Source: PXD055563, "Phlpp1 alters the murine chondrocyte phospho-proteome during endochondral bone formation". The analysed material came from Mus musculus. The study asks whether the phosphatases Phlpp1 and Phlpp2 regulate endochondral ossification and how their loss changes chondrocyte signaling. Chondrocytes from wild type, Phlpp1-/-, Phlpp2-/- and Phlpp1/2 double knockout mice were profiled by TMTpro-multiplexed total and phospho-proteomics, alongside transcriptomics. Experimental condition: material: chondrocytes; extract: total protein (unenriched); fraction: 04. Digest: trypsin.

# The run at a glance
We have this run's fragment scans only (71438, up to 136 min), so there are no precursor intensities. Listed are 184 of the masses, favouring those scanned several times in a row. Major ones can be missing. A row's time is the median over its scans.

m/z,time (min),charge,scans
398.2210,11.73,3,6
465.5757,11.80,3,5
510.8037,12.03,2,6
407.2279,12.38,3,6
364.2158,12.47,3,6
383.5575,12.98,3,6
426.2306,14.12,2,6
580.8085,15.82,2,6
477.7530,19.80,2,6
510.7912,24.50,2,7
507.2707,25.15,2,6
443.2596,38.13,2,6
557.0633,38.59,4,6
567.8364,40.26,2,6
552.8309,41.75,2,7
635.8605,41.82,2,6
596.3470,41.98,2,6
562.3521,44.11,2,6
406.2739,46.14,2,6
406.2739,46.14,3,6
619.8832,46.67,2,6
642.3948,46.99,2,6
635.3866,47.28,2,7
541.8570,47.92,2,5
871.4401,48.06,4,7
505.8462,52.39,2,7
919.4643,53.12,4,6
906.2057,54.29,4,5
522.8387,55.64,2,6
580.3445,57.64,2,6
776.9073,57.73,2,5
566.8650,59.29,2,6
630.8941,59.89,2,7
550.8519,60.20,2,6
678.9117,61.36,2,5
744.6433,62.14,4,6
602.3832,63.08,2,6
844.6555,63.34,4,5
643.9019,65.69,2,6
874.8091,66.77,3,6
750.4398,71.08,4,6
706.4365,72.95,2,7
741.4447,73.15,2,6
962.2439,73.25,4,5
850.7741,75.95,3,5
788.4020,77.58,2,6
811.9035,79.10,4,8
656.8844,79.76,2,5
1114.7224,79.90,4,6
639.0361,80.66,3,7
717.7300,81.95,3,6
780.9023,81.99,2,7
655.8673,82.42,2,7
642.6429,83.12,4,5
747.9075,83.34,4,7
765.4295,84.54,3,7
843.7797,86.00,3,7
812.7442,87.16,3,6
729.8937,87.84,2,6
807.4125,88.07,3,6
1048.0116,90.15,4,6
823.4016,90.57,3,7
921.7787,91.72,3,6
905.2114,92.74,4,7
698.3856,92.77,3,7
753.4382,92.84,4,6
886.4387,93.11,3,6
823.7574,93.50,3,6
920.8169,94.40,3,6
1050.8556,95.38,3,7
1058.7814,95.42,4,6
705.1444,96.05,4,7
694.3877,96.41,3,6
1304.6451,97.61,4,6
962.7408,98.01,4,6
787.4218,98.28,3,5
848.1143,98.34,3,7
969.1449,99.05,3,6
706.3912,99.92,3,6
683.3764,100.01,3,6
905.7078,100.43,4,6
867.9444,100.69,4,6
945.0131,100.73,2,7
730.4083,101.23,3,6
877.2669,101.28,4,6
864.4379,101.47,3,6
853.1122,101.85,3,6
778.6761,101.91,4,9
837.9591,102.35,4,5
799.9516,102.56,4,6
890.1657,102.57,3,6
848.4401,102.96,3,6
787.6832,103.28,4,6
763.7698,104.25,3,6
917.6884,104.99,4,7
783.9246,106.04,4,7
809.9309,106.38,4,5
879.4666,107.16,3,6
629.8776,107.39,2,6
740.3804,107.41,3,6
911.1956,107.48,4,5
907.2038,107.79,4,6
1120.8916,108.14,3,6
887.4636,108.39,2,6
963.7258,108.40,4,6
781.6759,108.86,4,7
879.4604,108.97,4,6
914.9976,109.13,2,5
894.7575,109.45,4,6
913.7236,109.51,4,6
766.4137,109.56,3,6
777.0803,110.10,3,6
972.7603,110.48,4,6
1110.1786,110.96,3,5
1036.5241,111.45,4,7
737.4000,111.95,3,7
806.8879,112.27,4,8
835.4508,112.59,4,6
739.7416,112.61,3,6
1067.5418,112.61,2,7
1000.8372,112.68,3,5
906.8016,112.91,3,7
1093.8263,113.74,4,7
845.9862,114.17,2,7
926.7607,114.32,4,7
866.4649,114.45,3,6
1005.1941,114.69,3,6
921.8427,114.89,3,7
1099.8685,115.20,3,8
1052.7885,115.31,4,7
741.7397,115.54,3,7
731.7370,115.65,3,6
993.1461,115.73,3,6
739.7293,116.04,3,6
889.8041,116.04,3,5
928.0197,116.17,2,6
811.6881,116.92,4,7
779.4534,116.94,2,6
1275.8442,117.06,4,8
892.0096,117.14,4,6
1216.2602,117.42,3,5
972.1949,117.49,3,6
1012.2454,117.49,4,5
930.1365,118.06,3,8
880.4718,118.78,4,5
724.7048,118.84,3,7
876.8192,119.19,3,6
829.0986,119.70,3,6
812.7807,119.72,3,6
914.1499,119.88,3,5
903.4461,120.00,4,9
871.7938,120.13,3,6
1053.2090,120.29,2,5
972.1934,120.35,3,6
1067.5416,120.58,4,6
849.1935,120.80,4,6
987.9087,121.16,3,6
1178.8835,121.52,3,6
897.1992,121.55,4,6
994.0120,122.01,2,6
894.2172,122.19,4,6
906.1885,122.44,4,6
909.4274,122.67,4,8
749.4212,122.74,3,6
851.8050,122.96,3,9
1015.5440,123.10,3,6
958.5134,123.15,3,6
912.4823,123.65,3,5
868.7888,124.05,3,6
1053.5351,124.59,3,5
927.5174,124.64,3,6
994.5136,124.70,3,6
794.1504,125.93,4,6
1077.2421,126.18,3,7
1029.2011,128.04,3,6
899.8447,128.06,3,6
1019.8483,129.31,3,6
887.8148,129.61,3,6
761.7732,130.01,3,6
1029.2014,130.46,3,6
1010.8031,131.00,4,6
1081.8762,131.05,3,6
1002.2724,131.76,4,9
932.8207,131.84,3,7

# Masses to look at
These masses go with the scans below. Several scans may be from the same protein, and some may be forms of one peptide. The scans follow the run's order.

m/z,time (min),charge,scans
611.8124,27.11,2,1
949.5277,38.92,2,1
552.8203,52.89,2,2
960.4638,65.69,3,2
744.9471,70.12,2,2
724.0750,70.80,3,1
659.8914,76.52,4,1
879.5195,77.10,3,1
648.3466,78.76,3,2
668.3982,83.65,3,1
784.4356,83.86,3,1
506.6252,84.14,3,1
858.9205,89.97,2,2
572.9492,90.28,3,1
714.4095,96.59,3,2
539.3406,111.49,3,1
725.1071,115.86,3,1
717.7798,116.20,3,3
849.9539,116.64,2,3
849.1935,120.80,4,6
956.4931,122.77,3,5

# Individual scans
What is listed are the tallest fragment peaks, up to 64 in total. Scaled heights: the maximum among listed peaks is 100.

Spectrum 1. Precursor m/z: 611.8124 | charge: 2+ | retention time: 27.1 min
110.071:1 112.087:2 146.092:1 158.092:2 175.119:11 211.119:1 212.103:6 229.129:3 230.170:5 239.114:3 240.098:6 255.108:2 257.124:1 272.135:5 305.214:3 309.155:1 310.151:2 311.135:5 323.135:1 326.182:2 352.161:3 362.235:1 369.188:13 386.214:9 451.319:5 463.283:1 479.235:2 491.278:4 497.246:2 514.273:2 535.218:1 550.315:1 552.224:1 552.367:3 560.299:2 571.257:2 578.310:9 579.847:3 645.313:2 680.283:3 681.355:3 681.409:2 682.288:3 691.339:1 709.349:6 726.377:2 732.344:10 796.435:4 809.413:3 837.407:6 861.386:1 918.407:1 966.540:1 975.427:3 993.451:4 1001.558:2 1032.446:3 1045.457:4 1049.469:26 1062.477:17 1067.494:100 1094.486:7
Likeliest peptide: [TMTpro]-GESMQPNR
Confidence: 99%
From: Eukaryotic translation initiation factor 3 subunit G (Eif3g, Q9Z1D1)
Ions assigned: y3-NH3 at 369.188, y1 at 175.119, y6 at 732.344, b3 at 578.310, y3 at 386.214, b4 at 709.349, b5 at 837.407, y2-NH3 at 272.135, b2 at 491.278, a4 at 681.355, a5 at 809.413, cleaved tag at 305.214, b3-H2O at 560.299, y1-NH3 at 158.092, y5 at 645.313, y4 at 514.273, y4-NH3 at 497.246, immonium R-NH3 at 112.087, b4-H2O at 691.339, b1 at 362.235, a3 at 550.315, y7 at 861.386, a2 at 463.283

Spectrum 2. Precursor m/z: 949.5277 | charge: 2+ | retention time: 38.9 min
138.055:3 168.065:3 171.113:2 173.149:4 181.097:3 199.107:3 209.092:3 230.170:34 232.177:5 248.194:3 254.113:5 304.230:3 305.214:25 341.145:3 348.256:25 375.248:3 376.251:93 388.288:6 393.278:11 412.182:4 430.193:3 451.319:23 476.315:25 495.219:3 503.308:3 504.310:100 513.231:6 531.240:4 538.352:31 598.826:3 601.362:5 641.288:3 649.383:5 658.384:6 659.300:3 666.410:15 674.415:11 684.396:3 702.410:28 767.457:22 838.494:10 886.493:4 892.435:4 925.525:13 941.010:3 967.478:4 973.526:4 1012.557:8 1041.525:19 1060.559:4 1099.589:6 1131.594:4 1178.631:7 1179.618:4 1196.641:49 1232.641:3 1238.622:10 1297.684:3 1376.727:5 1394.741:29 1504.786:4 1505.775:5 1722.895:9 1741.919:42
Likeliest peptide: [TMTpro]-AQPTPSSSATQSK[TMTpro]
Confidence: 99%
From: WD repeat-containing protein 5 (Wdr5, P61965)
Ions assigned: b2 at 504.310, b1 at 376.251, y9 at 1196.641, y2 at 538.352, y11 at 1394.741, b4 at 702.410, cleaved tag at 305.214, a1 at 348.256, a2 at 476.315, y1 at 451.319, y4 at 767.457, y3 at 666.410, y6 at 925.525, a4 at 674.415, y5 at 838.494, y7 at 1012.557, y9-H2O at 1178.631, y8 at 1099.589, y3-NH3 at 649.383, y12-NH3 at 1505.775, b3 at 601.362, y11-H2O at 1376.727, y12-H2O at 1504.786, b8 at 1060.559, b7 at 973.526, b6 at 886.493, y9-NH3 at 1179.618, b9 at 1131.594, int. PSSSAT at 531.240, int. PT at 199.107, y9++ at 598.826, y10 at 1297.684, b4-H2O at 684.396, p-NH3++ at 941.010, b10 at 1232.641, int. PT-H2O at 181.097, int. PSSSA at 430.193, int. PT-CO at 171.113

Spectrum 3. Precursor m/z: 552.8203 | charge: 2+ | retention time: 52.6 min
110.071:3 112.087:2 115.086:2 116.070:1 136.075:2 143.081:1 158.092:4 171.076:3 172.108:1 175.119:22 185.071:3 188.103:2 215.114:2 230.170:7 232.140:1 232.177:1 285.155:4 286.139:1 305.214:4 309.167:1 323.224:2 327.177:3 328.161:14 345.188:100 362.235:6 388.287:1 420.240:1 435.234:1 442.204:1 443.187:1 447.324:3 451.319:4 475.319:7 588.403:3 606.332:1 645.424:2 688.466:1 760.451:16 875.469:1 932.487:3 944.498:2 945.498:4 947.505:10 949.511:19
Likeliest peptide: [TMTpro]-GILGDP[Oxidation]GR
Confidence: 90%
From: Collagen alpha-2(IX) chain (Col9a2, Q07643)
Ions assigned: y3 at 345.188, y1 at 175.119, b5 at 760.451, y3-NH3 at 328.161, b2 at 475.319, b1 at 362.235, cleaved tag at 305.214, y1-NH3 at 158.092, a2 at 447.324, b3 at 588.403, int. P[Oxidation]G at 171.076, y3-H2O at 327.177, y2-NH3 at 215.114, b4 at 645.424, immonium R-NH3 at 112.087, y4-NH3 at 443.187, y4-H2O at 442.204, int. P[Oxidation]G-CO at 143.081, y2 at 232.140, int. LGD at 286.139

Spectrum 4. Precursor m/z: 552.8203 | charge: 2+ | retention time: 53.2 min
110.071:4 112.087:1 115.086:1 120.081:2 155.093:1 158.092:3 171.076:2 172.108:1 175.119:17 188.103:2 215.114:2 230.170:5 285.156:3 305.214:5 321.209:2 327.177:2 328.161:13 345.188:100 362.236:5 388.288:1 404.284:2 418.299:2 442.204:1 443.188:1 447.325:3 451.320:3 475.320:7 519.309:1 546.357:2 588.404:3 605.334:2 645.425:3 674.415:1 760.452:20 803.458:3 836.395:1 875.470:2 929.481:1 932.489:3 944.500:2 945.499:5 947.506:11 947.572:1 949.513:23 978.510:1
Same precursor as scan 3. The peaks in common include scan 3's b1, b2, b3, b4, b5, y1 and y3.
Likeliest peptide: [TMTpro]-GILGDP[Oxidation]GR
Confidence: 75%
From: Collagen alpha-2(IX) chain (Col9a2, Q07643), if the peptide is right
Ions assigned: y3 at 345.188, b5 at 760.452, y1 at 175.119, y3-NH3 at 328.161, b2 at 475.320, b1 at 362.236, cleaved tag at 305.214, b3 at 588.404, y1-NH3 at 158.092, a2 at 447.325, b4 at 645.425, int. P[Oxidation]G at 171.076, y3-H2O at 327.177, y2-NH3 at 215.114, immonium R-NH3 at 112.087, y4-H2O at 442.204, y4-NH3 at 443.188

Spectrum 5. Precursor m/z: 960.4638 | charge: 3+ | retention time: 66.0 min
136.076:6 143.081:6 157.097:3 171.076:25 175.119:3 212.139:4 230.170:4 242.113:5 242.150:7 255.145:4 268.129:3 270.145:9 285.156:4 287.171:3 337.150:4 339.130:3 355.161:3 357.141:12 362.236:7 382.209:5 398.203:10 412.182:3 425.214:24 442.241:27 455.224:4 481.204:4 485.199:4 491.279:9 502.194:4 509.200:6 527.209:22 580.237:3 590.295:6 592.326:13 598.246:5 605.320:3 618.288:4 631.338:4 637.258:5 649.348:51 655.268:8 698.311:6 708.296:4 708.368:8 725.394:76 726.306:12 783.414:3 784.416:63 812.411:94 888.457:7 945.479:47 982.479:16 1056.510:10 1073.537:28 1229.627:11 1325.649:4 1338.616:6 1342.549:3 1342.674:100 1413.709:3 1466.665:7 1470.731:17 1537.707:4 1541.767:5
Likeliest peptide: [TMTpro]-GETGYP[Oxidation]GPSGDAGAP[Oxidation]GVQGYP[Oxidation]GLP[Oxidation]GPR
Confidence: 70%
From: a variant or close relative of Collagen alpha-2(IX) chain (Col9a2, Q07643), if the peptide is right
Ions assigned: y13 at 1342.674, b5 at 812.411, y7 at 725.394, a5 at 784.416, b4 at 649.348, y9 at 945.479, y10 at 1073.537, y4 at 442.241, int. P[Oxidation]G at 171.076, y4-NH3 at 425.214, int. P[Oxidation]GPSGD at 527.209, y15 at 1470.731, b7 at 982.479, b3 at 592.326, int. PSGD at 357.141, y12 at 1229.627, int. P[Oxidation]GVQ at 398.203, y10-NH3 at 1056.510, int. P[Oxidation]GV at 270.145, b2 at 491.279, y7-NH3 at 708.368, y8 at 888.457, b13 at 1466.665, b1 at 362.236, immonium Y at 136.076, int. P[Oxidation]G-CO at 143.081, b11 at 1338.616, y16 at 1541.767, int. GPS at 242.113, int. P[Oxidation]GVQG at 455.224, int. PSGDAG at 485.199, b4-H2O at 631.338, int. P[Oxidation]GVQGY at 618.288, y2-NH3 at 255.145, b14 at 1537.707, y13-NH3 at 1325.649, int. GVQ at 285.156, int. P[Oxidation]GPSG at 412.182, y1 at 175.119, int. P[Oxidation]GP at 268.129, y14 at 1413.709, int. GV at 157.097, int. P[Oxidation]GPS at 355.161

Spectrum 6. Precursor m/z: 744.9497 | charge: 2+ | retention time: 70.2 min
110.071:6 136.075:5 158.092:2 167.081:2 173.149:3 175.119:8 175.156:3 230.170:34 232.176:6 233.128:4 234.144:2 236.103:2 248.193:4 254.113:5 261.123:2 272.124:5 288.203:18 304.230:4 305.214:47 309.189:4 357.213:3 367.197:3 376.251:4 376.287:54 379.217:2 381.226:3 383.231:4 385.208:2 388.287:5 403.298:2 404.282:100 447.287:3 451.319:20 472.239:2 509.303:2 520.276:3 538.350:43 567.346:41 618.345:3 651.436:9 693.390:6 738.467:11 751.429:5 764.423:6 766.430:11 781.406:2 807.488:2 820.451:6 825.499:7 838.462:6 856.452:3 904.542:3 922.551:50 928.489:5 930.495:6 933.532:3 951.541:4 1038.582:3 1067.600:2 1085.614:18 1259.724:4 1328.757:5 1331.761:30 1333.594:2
Likeliest peptide: [TMTpro]-VYPSSLSK[TMTpro]
Confidence: 99%
From: Cullin-associated NEDD8-dissociated protein 1 (Cand1, Q6ZQ38)
Ions assigned: b1 at 404.282, a1 at 376.287, y6 at 922.551, cleaved tag at 305.214, y2 at 538.350, b2 at 567.346, y1 at 451.319, y7 at 1085.614, y4 at 738.467, y3 at 651.436, y5 at 825.499, b5 at 838.462, b5-H2O at 820.451, int. PSS-H2O at 254.113, immonium Y at 136.075, int. PSS at 272.124, b4 at 751.429, int. YP-CO at 233.128, b6 at 951.541, y6-H2O at 904.542, b6-H2O at 933.532, b7 at 1038.582, int. YP at 261.123, y5-H2O at 807.488, y7-H2O at 1067.600, int. PSSL at 385.208, int. PSSLS at 472.239

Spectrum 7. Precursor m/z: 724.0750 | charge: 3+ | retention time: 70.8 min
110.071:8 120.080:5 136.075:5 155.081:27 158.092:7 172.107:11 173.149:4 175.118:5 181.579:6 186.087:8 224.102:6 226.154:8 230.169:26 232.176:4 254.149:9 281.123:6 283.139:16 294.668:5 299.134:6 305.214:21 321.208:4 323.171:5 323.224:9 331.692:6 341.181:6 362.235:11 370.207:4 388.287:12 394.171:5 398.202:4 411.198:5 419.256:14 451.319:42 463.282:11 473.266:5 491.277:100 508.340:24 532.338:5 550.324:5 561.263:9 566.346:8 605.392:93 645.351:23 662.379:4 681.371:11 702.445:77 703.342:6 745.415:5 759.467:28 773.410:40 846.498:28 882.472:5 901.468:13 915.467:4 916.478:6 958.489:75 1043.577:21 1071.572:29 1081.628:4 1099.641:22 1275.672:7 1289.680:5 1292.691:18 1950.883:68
Likeliest peptide: [TMTpro]-GEPGQQGLPGVSGPPGK[TMTpro]
Confidence: 99%
From: Collagen alpha-2(IX) chain (Col9a2, Q07643)
Ions assigned: b2 at 491.277, y3 at 605.392, y4 at 702.445, b7 at 958.489, y1 at 451.319, b5 at 773.410, b8 at 1071.572, y6 at 846.498, y5 at 759.467, int. PG at 155.081, y2 at 508.340, b4 at 645.351, y9 at 1099.641, cleaved tag at 305.214, a8 at 1043.577, int. PGQ at 283.139, b6 at 901.468, b1 at 362.235, a2 at 463.282, int. PGV at 254.149, int. GQ at 186.087, int. GQ-CO at 158.092, int. PGVS at 341.181, y9++ at 550.324, a5 at 745.415, b2-H2O at 473.266, int. PGQQ at 411.198, int. PGVSG at 398.202, y9-H2O at 1081.628

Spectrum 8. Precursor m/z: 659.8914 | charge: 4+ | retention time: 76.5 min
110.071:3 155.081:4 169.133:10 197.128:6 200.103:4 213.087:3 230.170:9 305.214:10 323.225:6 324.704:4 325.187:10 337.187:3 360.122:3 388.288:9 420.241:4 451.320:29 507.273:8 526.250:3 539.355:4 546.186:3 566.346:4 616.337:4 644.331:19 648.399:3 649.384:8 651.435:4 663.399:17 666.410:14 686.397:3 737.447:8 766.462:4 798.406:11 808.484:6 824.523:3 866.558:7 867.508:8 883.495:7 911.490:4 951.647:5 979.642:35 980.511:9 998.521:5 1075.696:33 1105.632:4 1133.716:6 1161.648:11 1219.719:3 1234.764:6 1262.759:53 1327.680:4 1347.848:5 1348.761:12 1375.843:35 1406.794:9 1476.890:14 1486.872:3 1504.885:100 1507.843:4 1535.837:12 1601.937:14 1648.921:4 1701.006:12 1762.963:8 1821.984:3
Likeliest peptide: [TMTpro]-EK[TMTpro]LPGELEPVQAAQSK[TMTpro]
Confidence: 99%
From: Eukaryotic translation initiation factor 3 subunit G (Eif3g, Q9Z1D1)
Ions assigned: b8 at 1504.885, b6 at 1262.759, b7 at 1375.843, b3 at 979.642, y1 at 451.320, b9 at 1601.937, y3 at 666.410, a8 at 1476.890, b10 at 1701.006, int. PVQ at 325.187, cleaved tag at 305.214, int. PV-CO at 169.133, y4 at 737.447, y3-NH3 at 649.384, b2 at 866.558, b5 at 1133.716, y5 at 808.484, int. PV at 197.128, a6 at 1234.764, a7 at 1347.848, a3 at 951.647, int. PG at 155.081, int. QA at 200.103, y3-H2O++ at 324.704, b8-H2O at 1486.872, int. PGELE at 526.250, y3-H2O at 648.399

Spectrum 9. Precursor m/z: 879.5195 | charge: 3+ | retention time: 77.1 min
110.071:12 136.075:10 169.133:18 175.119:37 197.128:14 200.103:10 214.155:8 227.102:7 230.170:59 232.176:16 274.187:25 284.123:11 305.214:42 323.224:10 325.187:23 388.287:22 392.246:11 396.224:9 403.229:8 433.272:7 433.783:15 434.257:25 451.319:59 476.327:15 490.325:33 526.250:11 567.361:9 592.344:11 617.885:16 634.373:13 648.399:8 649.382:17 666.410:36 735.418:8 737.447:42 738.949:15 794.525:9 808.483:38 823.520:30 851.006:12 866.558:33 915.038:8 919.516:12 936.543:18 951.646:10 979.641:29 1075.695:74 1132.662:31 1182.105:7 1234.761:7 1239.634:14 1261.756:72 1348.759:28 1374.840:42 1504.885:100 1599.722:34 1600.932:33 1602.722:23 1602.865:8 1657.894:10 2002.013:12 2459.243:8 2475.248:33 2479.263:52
The same neutral mass as scan 8, at another charge. The peaks in common include that scan's b2, b3, b8, y1, y3, y4 and y5.
Likeliest peptide: [TMTpro]-EK[TMTpro]LPGELEPVQAAQSK[TMTpro]
Confidence: 99%
From: Eukaryotic translation initiation factor 3 subunit G (Eif3g, Q9Z1D1)
Ions assigned: b8 at 1504.885, y1 at 451.319, y4 at 737.447, cleaved tag at 305.214, y5 at 808.483, y3 at 666.410, b2 at 866.558, b3++ at 490.325, y8 at 1132.662, b3 at 979.641, b1 at 434.257, int. PVQ at 325.187, y6 at 936.543, y3-NH3 at 649.382, b2++ at 433.783, b10++ at 851.006, y6-NH3 at 919.516, int. PGELE at 526.250, int. PGE at 284.123, y13 at 1657.894, a3 at 951.646, int. PVQA at 396.224, b5++ at 567.361, y3-H2O at 648.399, b11++ at 915.038

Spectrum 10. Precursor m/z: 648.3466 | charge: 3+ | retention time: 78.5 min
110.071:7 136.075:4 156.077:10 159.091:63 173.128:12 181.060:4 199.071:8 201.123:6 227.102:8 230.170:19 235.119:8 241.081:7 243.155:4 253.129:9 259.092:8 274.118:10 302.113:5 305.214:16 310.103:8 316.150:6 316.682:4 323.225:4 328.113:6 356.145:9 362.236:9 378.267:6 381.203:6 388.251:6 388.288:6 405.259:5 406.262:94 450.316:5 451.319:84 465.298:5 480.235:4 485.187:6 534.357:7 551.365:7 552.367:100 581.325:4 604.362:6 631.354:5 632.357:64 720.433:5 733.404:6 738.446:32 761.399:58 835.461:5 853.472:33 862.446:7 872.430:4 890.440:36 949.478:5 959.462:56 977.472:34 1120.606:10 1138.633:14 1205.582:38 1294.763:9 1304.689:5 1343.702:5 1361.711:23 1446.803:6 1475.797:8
Likeliest peptide: [TMTpro]-TPEEESIDWTK[TMTpro]
Confidence: 99%
From: Vesicular integral-membrane protein VIP36 (Lman2, Q9DBH5)
Ions assigned: y2 at 552.367, b1 at 406.262, y1 at 451.319, b3 at 632.357, immonium W at 159.091, b4 at 761.399, b6-H2O at 959.462, b8 at 1205.582, b5 at 890.440, b6 at 977.472, y4 at 853.472, y3 at 738.446, cleaved tag at 305.214, int. SI-CO at 173.128, int. DW-CO at 274.118, int. PEE at 356.145, int. EE at 259.092, int. PE at 227.102, int. EE-H2O at 241.081, a5 at 862.446, y2-H2O at 534.357, a1 at 378.267, int. SI at 201.123, a3 at 604.362, a4 at 733.404, int. PEEE at 485.187, int. SID at 316.150, y4-H2O at 835.461, int. DW at 302.113, y3-H2O at 720.433, a6 at 949.478, b5-H2O at 872.430

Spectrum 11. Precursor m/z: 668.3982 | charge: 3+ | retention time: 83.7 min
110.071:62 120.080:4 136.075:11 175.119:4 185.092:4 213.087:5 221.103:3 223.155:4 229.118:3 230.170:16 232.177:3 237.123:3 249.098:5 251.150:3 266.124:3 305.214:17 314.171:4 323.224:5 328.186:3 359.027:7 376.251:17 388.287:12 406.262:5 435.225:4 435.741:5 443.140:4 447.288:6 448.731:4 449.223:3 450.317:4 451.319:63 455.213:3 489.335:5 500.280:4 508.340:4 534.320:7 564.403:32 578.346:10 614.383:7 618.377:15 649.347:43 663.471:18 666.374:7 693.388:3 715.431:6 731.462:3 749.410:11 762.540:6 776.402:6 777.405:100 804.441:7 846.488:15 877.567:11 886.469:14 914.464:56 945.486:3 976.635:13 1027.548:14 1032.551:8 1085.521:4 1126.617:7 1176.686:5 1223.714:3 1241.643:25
Likeliest peptide: [TMTpro]-AASDQHIVDVVLK[TMTpro]
Confidence: 99%
From: Collagen alpha-2(IX) chain (Col9a2, Q07643)
Ions assigned: b5 at 777.405, y1 at 451.319, immonium H at 110.071, b6 at 914.464, b4 at 649.347, y2 at 564.403, b9 at 1241.643, y3 at 663.471, cleaved tag at 305.214, b1 at 376.251, a6 at 886.469, b7 at 1027.548, y6 at 976.635, a5 at 749.410, y5 at 877.567, b3 at 534.320, b8 at 1126.617, y4 at 762.540, b2 at 447.288, int. VDV at 314.171, b6-H2O++ at 448.731, int. HI-CO at 223.155, b6-NH3++ at 449.223, int. QH at 266.124, int. IVD at 328.186, int. HI at 251.150

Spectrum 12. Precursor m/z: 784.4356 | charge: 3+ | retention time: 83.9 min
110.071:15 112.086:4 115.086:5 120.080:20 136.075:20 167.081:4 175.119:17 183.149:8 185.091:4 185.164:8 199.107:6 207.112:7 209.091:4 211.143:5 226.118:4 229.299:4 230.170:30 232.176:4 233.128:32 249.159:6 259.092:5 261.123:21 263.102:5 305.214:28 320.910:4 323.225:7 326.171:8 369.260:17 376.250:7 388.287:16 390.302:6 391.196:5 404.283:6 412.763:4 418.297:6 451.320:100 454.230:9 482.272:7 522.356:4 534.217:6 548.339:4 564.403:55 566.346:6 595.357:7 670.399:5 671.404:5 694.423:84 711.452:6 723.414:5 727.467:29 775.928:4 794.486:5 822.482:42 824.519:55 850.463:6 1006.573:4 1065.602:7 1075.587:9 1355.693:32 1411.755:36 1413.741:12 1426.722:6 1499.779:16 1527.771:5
Likeliest peptide: VIRPLDQPSSFDATPYIK[TMTpro]
Confidence: 99%
From: Cullin-associated NEDD8-dissociated protein 1 (Cand1, Q6ZQ38)
Ions assigned: y1 at 451.320, b6 at 694.423, y4 at 824.519, y2 at 564.403, b7 at 822.482, int. PY-CO at 233.128, b12 at 1355.693, y3 at 727.467, cleaved tag at 305.214, int. PY at 261.123, immonium Y at 136.075, immonium F at 120.080, b3 at 369.260, a14 at 1499.779, int. PLDQ at 454.230, b10-H2O at 1075.587, a2 at 185.164, int. PL-CO at 183.149, int. PLD at 326.171, int. RPLD at 482.272, b13 at 1426.722, int. TP at 199.107, int. PSSFD at 534.217, int. PL at 211.143, b14 at 1527.771, a7 at 794.486, int. FD at 263.102, int. PS at 185.091, b9 at 1006.573, immonium R-NH3 at 112.086, int. QP at 226.118, y4++ at 412.763, int. PS-H2O at 167.081

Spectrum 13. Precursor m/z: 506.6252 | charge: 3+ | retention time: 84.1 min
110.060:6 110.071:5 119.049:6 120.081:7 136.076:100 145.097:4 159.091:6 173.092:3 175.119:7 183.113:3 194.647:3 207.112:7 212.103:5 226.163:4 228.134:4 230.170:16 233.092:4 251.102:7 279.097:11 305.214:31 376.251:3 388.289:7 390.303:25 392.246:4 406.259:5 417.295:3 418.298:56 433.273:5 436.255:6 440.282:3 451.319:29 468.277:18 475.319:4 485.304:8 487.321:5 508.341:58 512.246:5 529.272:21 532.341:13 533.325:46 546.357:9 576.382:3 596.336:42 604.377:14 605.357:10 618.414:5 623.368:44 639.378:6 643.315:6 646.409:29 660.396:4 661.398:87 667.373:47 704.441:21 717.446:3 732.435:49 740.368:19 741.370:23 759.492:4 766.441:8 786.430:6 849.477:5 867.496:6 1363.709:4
Likeliest peptide: [TMTpro]-IWGAYDGK[TMTpro]
Confidence: 99%
From: WD repeat-containing protein 5 (Wdr5, P61965)
Ions assigned: immonium Y at 136.076, b3 at 661.398, y2 at 508.341, b1 at 418.298, b4 at 732.435, y3 at 623.368, cleaved tag at 305.214, y1 at 451.319, a1 at 390.303, a4 at 704.441, b2 at 604.377, int. YD at 279.097, y3-H2O at 605.357, int. YD-CO at 251.102, y4 at 786.430, immonium W at 159.091, y1++ at 226.163, a2 at 576.382

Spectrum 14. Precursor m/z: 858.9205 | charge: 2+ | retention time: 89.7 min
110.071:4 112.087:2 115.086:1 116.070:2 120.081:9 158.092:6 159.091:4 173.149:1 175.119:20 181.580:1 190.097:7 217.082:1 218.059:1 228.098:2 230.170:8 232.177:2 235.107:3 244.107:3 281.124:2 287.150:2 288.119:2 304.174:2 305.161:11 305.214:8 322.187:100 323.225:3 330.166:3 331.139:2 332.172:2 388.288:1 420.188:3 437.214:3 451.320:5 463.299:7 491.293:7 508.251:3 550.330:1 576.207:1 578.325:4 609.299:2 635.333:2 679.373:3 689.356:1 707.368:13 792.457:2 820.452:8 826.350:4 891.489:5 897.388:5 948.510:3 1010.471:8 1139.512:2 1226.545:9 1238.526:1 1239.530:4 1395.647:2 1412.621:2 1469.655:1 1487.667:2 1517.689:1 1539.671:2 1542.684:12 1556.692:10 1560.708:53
Likeliest peptide: [TMTpro]-WSELAGC[Carbamidomethyl]TADFR
Confidence: 99%
From: Vesicular integral-membrane protein VIP36 (Lman2, Q9DBH5)
Ions assigned: y2 at 322.187, y1 at 175.119, b3 at 707.368, y2-NH3 at 305.161, immonium F at 120.081, y11 at 1226.545, cleaved tag at 305.214, y9 at 1010.471, b4 at 820.452, a1 at 463.299, b1 at 491.293, y1-NH3 at 158.092, y8 at 897.388, b5 at 891.489, y7 at 826.350, b2 at 578.325, immonium W at 159.091, b6 at 948.510, y3-NH3 at 420.188, int. SEL at 330.166, y3 at 437.214, a3 at 679.373, y4 at 508.251, y2-H2O at 304.174, a4 at 792.457, b10 at 1395.647, y5 at 609.299, y10 at 1139.512, int. TAD at 288.119, immonium R-NH3 at 112.087, b3-H2O at 689.356, int. SE at 217.082, a2 at 550.330, int. GC[Carbamidomethyl] at 218.059

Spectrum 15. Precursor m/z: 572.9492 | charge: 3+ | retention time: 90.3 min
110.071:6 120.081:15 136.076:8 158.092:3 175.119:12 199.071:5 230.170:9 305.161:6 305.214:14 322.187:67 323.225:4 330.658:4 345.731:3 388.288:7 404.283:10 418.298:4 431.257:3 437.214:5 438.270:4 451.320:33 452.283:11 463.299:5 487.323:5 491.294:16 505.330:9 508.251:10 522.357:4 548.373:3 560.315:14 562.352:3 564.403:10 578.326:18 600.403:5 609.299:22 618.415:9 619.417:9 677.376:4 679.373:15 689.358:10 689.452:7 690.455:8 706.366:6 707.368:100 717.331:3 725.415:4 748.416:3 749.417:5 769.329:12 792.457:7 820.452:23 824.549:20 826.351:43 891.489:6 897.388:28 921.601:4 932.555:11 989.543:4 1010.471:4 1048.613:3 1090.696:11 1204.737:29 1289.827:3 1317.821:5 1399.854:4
Same neutral mass as scan 14, at another charge. Shared peaks include scan 14's y1, y2, y3, y4, y5, y7, y8 and y9.
Likeliest peptide: [TMTpro]-WSELAGC[Carbamidomethyl]TADFR
Confidence: 99%
From: Vesicular integral-membrane protein VIP36 (Lman2, Q9DBH5)
Ions assigned: b3 at 707.368, y2 at 322.187, y7 at 826.351, y8 at 897.388, b4 at 820.452, y5 at 609.299, b2 at 578.326, b1 at 491.294, a3 at 679.373, immonium F at 120.081, cleaved tag at 305.214, b2-H2O at 560.315, y1 at 175.119, y6 at 769.329, b3-H2O at 689.358, y4 at 508.251, a4 at 792.457, y2-NH3 at 305.161, b5 at 891.489, y3 at 437.214, a1 at 463.299, y9 at 1010.471, y1-NH3 at 158.092

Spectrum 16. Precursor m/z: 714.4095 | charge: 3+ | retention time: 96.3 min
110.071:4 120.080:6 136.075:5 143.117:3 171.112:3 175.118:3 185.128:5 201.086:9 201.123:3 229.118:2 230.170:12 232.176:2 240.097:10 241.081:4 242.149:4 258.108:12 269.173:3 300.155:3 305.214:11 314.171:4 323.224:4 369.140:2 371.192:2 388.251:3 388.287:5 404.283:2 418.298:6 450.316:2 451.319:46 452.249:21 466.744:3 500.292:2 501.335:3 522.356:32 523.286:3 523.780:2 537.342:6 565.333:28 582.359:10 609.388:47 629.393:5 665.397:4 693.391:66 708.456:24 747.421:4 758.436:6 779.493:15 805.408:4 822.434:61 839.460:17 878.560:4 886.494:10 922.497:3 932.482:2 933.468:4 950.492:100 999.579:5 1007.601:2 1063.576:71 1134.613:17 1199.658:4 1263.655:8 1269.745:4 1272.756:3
Likeliest peptide: [TMTpro]-M[Oxidation]IQEQLAEVAVSAK[TMTpro]
Confidence: 99%
From: Collagen alpha-2(IX) chain (Col9a2, Q07643)
Ions assigned: b5 at 950.492, b6 at 1063.576, b3 at 693.391, b4 at 822.434, y3 at 609.388, y1 at 451.319, y2 at 522.356, b2 at 565.333, y4 at 708.456, b1 at 452.249, b7 at 1134.613, y5 at 779.493, int. QE at 258.108, cleaved tag at 305.214, int. QE-H2O at 240.097, b5-CH4SO at 886.494, int. AE at 201.086, b8 at 1263.655, b4-CH4SO at 758.436, a2 at 537.342, int. LA at 185.128, b6-CH4SO at 999.579, b3-CH4SO at 629.393, y6 at 878.560, b8-CH4SO at 1199.658, a3 at 665.397, int. LAE at 314.171, b4-NH3 at 805.408, b5-NH3 at 933.468, int. IQ at 242.149, b2-CH4SO at 501.335, int. AEV at 300.155, a5 at 922.497, int. EV-CO at 201.123, int. VA at 171.112, int. VA-CO at 143.117, int. EV at 229.118, int. IQE at 371.192, b5-H2O at 932.482, y7 at 1007.601

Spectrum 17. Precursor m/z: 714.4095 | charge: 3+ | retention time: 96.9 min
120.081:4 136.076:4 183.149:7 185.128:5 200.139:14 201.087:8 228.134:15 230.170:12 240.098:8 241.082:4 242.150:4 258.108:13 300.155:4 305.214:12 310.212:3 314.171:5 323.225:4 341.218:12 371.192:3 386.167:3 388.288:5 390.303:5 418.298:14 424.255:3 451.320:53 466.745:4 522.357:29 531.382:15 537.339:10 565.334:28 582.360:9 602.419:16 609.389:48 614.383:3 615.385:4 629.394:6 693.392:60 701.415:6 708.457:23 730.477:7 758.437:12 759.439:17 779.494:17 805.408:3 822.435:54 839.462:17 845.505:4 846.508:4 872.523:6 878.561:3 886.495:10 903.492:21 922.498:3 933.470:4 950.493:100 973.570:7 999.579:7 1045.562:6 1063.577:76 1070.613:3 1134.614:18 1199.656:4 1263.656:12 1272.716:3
Same precursor as scan 16. Shared peaks include scan 16's b7, b8, y1, y2, y3, y4, y5 and y6.
Likeliest peptide: [TMTpro]-M[Oxidation]IQEQLAEVAVSAK[TMTpro]
Confidence: 98%
From: Collagen alpha-2(IX) chain (Col9a2, Q07643)
Ions assigned: b5 at 950.493, b6 at 1063.577, b3 at 693.392, b4 at 822.435, y1 at 451.320, y3 at 609.389, y2 at 522.357, b2 at 565.334, y4 at 708.457, b7 at 1134.614, y5 at 779.494, int. QE at 258.108, b8 at 1263.656, b4-CH4SO at 758.437, cleaved tag at 305.214, a2 at 537.339, b5-CH4SO at 886.495, int. AE at 201.087, int. QE-H2O at 240.098, b6-CH4SO at 999.579, b3-CH4SO at 629.394, b6-H2O at 1045.562, int. LAE at 314.171, int. LA at 185.128, int. IQ at 242.150, b5-NH3 at 933.470, b8-CH4SO at 1199.656, int. AEV at 300.155, a5 at 922.498, y6 at 878.561, b7-CH4SO at 1070.613, int. IQE at 371.192, int. QEQ at 386.167, b4-NH3 at 805.408, a1 at 424.255

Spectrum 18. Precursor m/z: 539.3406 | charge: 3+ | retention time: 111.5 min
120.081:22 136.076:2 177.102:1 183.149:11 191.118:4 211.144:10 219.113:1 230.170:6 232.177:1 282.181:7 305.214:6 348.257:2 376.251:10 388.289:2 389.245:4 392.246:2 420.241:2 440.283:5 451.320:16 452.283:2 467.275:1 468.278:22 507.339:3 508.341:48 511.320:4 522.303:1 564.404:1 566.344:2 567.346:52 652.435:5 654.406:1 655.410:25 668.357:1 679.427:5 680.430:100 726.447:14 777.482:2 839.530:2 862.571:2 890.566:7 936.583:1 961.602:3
Likeliest peptide: [TMTpro]-YVLPLAFGK[TMTpro]
Confidence: 99%
From: Solute carrier family 35 member E1 (Slc35e1, Q8CD26)
Ions assigned: b3 at 680.430, b2 at 567.346, y2 at 508.341, y3 at 655.410, immonium F at 120.081, b1 at 468.278, y1 at 451.320, y4 at 726.447, int. LP-CO at 183.149, int. LP at 211.144, b5 at 890.566, int. PLA at 282.181, cleaved tag at 305.214, a3 at 652.435, a1 at 440.283, int. AF-CO at 191.118, b6 at 961.602, y5 at 839.530, a5 at 862.571, b4 at 777.482, immonium Y at 136.076, y6 at 936.583, int. AF at 219.113

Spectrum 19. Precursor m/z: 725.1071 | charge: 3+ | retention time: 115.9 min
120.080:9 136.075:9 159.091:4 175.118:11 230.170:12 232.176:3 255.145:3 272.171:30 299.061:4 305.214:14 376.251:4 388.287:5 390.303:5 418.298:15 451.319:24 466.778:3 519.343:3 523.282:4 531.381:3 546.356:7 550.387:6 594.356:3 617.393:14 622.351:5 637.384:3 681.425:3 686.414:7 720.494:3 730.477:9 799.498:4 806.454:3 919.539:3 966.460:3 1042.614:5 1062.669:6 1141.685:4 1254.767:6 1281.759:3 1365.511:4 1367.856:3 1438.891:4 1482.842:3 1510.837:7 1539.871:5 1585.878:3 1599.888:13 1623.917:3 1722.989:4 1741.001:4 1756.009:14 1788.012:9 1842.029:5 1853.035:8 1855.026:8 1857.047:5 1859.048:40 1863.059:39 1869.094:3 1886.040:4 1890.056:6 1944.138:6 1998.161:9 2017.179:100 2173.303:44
Likeliest peptide: unassigned

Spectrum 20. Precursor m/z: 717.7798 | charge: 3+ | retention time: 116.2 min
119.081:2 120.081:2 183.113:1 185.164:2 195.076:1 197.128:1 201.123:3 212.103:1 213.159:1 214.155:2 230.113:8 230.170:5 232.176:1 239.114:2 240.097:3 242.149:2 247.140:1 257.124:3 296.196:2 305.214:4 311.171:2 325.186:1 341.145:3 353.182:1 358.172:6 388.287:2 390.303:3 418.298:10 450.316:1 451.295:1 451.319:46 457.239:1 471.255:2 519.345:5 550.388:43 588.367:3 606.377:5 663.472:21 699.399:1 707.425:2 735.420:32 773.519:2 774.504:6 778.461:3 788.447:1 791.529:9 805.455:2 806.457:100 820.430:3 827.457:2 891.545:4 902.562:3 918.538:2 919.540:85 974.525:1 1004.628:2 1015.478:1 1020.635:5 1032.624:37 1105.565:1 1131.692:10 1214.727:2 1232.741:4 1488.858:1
Likeliest peptide: [TMTpro]-ITSEALLVTQQLVK[TMTpro]
Confidence: 99%
From: Cullin-associated NEDD8-dissociated protein 1 (Cand1, Q6ZQ38)
Ions assigned: b5 at 806.457, b6 at 919.540, y1 at 451.319, y2 at 550.388, b7 at 1032.624, b4 at 735.420, y3 at 663.472, b1 at 418.298, b8 at 1131.692, y4 at 791.529, int. TQ at 230.113, y4-NH3 at 774.504, int. TQQ at 358.172, y6 at 1020.635, b2 at 519.345, b3 at 606.377, a6 at 891.545, cleaved tag at 305.214, b9 at 1232.741, int. QQ at 257.124, int. VT at 201.123, y5-NH3 at 902.562, a1 at 390.303, b3-H2O at 588.367, a5 at 778.461, b9-H2O at 1214.727, y4-H2O at 773.519, a7 at 1004.628, a4 at 707.425, int. TQQL at 471.255, int. LV-CO at 185.164, int. QL at 242.149, int. QL-CO at 214.155, b11 at 1488.858, int. TQ-H2O at 212.103, b5-H2O at 788.447, int. LV at 213.159, int. VTQQ at 457.239, int. VT-H2O at 183.113

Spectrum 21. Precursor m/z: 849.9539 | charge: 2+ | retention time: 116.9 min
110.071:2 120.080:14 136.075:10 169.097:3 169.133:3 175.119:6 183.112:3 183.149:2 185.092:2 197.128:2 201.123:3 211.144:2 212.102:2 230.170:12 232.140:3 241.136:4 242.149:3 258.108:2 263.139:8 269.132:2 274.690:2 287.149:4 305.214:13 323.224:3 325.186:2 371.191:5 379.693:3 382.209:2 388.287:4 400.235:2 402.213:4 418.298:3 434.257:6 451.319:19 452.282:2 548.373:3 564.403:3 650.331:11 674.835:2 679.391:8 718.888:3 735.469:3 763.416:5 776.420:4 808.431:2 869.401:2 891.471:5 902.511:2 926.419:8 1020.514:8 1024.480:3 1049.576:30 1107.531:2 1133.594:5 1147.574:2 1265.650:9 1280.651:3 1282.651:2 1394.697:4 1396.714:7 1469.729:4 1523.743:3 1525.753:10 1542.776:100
Likeliest peptide: [TMTpro]-ETDLQELFRPF
Confidence: 99%
From: Eukaryotic translation initiation factor 3 subunit G (Eif3g, Q9Z1D1)
Ions assigned: y8 at 1049.576, immonium F at 120.080, cleaved tag at 305.214, b3 at 650.331, y10 at 1265.650, y2 at 263.139, y5 at 679.391, b6 at 1020.514, b1 at 434.257, b4 at 763.416, int. LQE at 371.191, b5 at 891.471, b7 at 1133.594, y3-NH3 at 402.213, b9++ at 718.888, y9-NH3 at 1147.574, y6 at 808.431

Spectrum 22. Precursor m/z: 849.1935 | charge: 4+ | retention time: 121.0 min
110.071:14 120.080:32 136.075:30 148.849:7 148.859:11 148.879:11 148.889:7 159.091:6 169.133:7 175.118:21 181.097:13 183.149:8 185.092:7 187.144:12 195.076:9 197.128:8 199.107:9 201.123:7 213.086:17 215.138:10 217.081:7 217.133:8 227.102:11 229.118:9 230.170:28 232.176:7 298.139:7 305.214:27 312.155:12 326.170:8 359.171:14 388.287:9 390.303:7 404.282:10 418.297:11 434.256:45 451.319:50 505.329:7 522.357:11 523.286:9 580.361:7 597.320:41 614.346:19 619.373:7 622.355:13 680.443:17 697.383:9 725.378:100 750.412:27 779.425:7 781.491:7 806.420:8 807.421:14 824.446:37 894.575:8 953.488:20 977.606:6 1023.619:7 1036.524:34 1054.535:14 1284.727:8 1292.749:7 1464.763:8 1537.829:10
Likeliest peptide: [TMTpro]-EYQVETIVDTLC[Carbamidomethyl]TNMLSDK[TMTpro]EQLR
Confidence: 90%
From: Cullin-associated NEDD8-dissociated protein 1 (Cand1, Q6ZQ38)
Ions assigned: b3 at 725.378, b1 at 434.256, b2 at 597.320, b4 at 824.446, b6-H2O at 1036.524, immonium Y at 136.075, cleaved tag at 305.214, y1 at 175.118, b5 at 953.488, b6 at 1054.535, b4-NH3 at 807.421, int. TI-CO at 187.144, int. TI at 215.138, y10 at 1537.829, a3 at 697.383, int. VE at 229.118, int. TI-H2O at 197.128, b10-H2O at 1464.763, y8 at 1292.749, int. LS at 201.123, int. DT at 217.081, y5 at 977.606

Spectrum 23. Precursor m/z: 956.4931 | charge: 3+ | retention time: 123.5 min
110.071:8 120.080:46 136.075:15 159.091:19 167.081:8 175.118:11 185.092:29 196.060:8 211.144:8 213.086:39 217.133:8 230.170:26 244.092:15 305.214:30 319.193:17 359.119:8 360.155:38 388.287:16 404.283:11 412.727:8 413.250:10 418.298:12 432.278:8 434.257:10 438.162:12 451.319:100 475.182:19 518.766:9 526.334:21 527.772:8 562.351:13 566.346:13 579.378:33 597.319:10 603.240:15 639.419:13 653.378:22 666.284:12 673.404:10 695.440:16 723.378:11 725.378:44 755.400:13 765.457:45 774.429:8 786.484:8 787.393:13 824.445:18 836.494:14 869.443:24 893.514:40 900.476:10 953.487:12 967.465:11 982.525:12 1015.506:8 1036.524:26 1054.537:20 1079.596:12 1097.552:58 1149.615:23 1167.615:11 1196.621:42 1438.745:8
Compared with scan 22, this peptide measures about 526.29 Da lighter. The peaks in common include scan 22's b1, b2, b3, b4, b5 and b6. Moved by the same mass: that scan's y5 to 451.319 (y1 here).
Likeliest peptide: [TMTpro]-EYQVETIVDTLC[Carbamidomethyl]TNMLSDK[TMTpro]
Confidence: 99%
From: Cullin-associated NEDD8-dissociated protein 1 (Cand1, Q6ZQ38)
Ions assigned: y1 at 451.319, b3 at 725.378, cleaved tag at 305.214, b6-H2O at 1036.524, b7-H2O at 1149.615, y3 at 653.378, b6 at 1054.537, b4 at 824.445, immonium Y at 136.075, y2 at 566.346, b5 at 953.487, b7 at 1167.615, b2 at 597.319, b1 at 434.257

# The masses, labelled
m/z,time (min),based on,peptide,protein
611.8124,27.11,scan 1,[TMTpro]-GESMQPNR,Eif3g
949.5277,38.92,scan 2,[TMTpro]-AQPTPSSSATQSK[TMTpro],Wdr5
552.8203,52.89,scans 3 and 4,[TMTpro]-GILGDP[Oxidation]GR,Col9a2
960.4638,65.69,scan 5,[TMTpro]-GETGYP[Oxidation]GPSGDAGAP[Oxidation]GVQGYP[Oxidation]GLP[Oxidation]GPR (uncertain),"a variant or close relative of Col9a2, if the peptide is right"
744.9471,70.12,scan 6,[TMTpro]-VYPSSLSK[TMTpro],Cand1
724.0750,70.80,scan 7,[TMTpro]-GEPGQQGLPGVSGPPGK[TMTpro],Col9a2
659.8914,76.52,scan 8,[TMTpro]-EK[TMTpro]LPGELEPVQAAQSK[TMTpro],Eif3g
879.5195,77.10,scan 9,[TMTpro]-EK[TMTpro]LPGELEPVQAAQSK[TMTpro],Eif3g
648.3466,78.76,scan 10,[TMTpro]-TPEEESIDWTK[TMTpro],Lman2
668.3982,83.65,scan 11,[TMTpro]-AASDQHIVDVVLK[TMTpro],Col9a2
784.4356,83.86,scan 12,VIRPLDQPSSFDATPYIK[TMTpro],Cand1
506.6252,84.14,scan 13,[TMTpro]-IWGAYDGK[TMTpro],Wdr5
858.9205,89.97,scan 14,[TMTpro]-WSELAGC[Carbamidomethyl]TADFR,Lman2
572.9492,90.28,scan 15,[TMTpro]-WSELAGC[Carbamidomethyl]TADFR,Lman2
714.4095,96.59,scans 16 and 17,[TMTpro]-M[Oxidation]IQEQLAEVAVSAK[TMTpro],Col9a2
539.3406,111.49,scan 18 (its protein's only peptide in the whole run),[TMTpro]-YVLPLAFGK[TMTpro],Slc35e1 (rests on one peptide)
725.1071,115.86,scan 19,unknown,-
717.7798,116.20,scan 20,[TMTpro]-ITSEALLVTQQLVK[TMTpro],Cand1
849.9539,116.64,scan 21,[TMTpro]-ETDLQELFRPF,Eif3g
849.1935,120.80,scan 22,[TMTpro]-EYQVETIVDTLC[Carbamidomethyl]TNMLSDK[TMTpro]EQLR,Cand1
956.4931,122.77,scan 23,[TMTpro]-EYQVETIVDTLC[Carbamidomethyl]TNMLSDK[TMTpro],Cand1

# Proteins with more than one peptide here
- Scans 1, 8, 9 and 21: 3 peptides of Eukaryotic translation initiation factor 3 subunit G (Eif3g, Q9Z1D1). These scans cover residues 194-209, 226-233 and 252-262 of its 320 residues.
- Scans 2 and 13: 2 peptides of WD repeat-containing protein 5 (Wdr5, P61965). These scans cover residues 15-27 and 71-78 of its 334 residues.
- Scans 3, 7, 11, 16 and 17: 4 peptides of Collagen alpha-2(IX) chain (Col9a2, Q07643). These scans cover residues 198-205, 351-367 and 518-544 of its 688 residues. Scans 4 and 5 may belong here too.
- Scans 6, 12, 20, 22 and 23: 5 peptides of Cullin-associated NEDD8-dissociated protein 1 (Cand1, Q6ZQ38). These scans cover residues 81-103, 535-566 and 722-729 of its 1230 residues.
- Scans 10, 14 and 15: 2 peptides of Vesicular integral-membrane protein VIP36 (Lman2, Q9DBH5). These scans cover residues 198-209 and 283-293 of its 358 residues.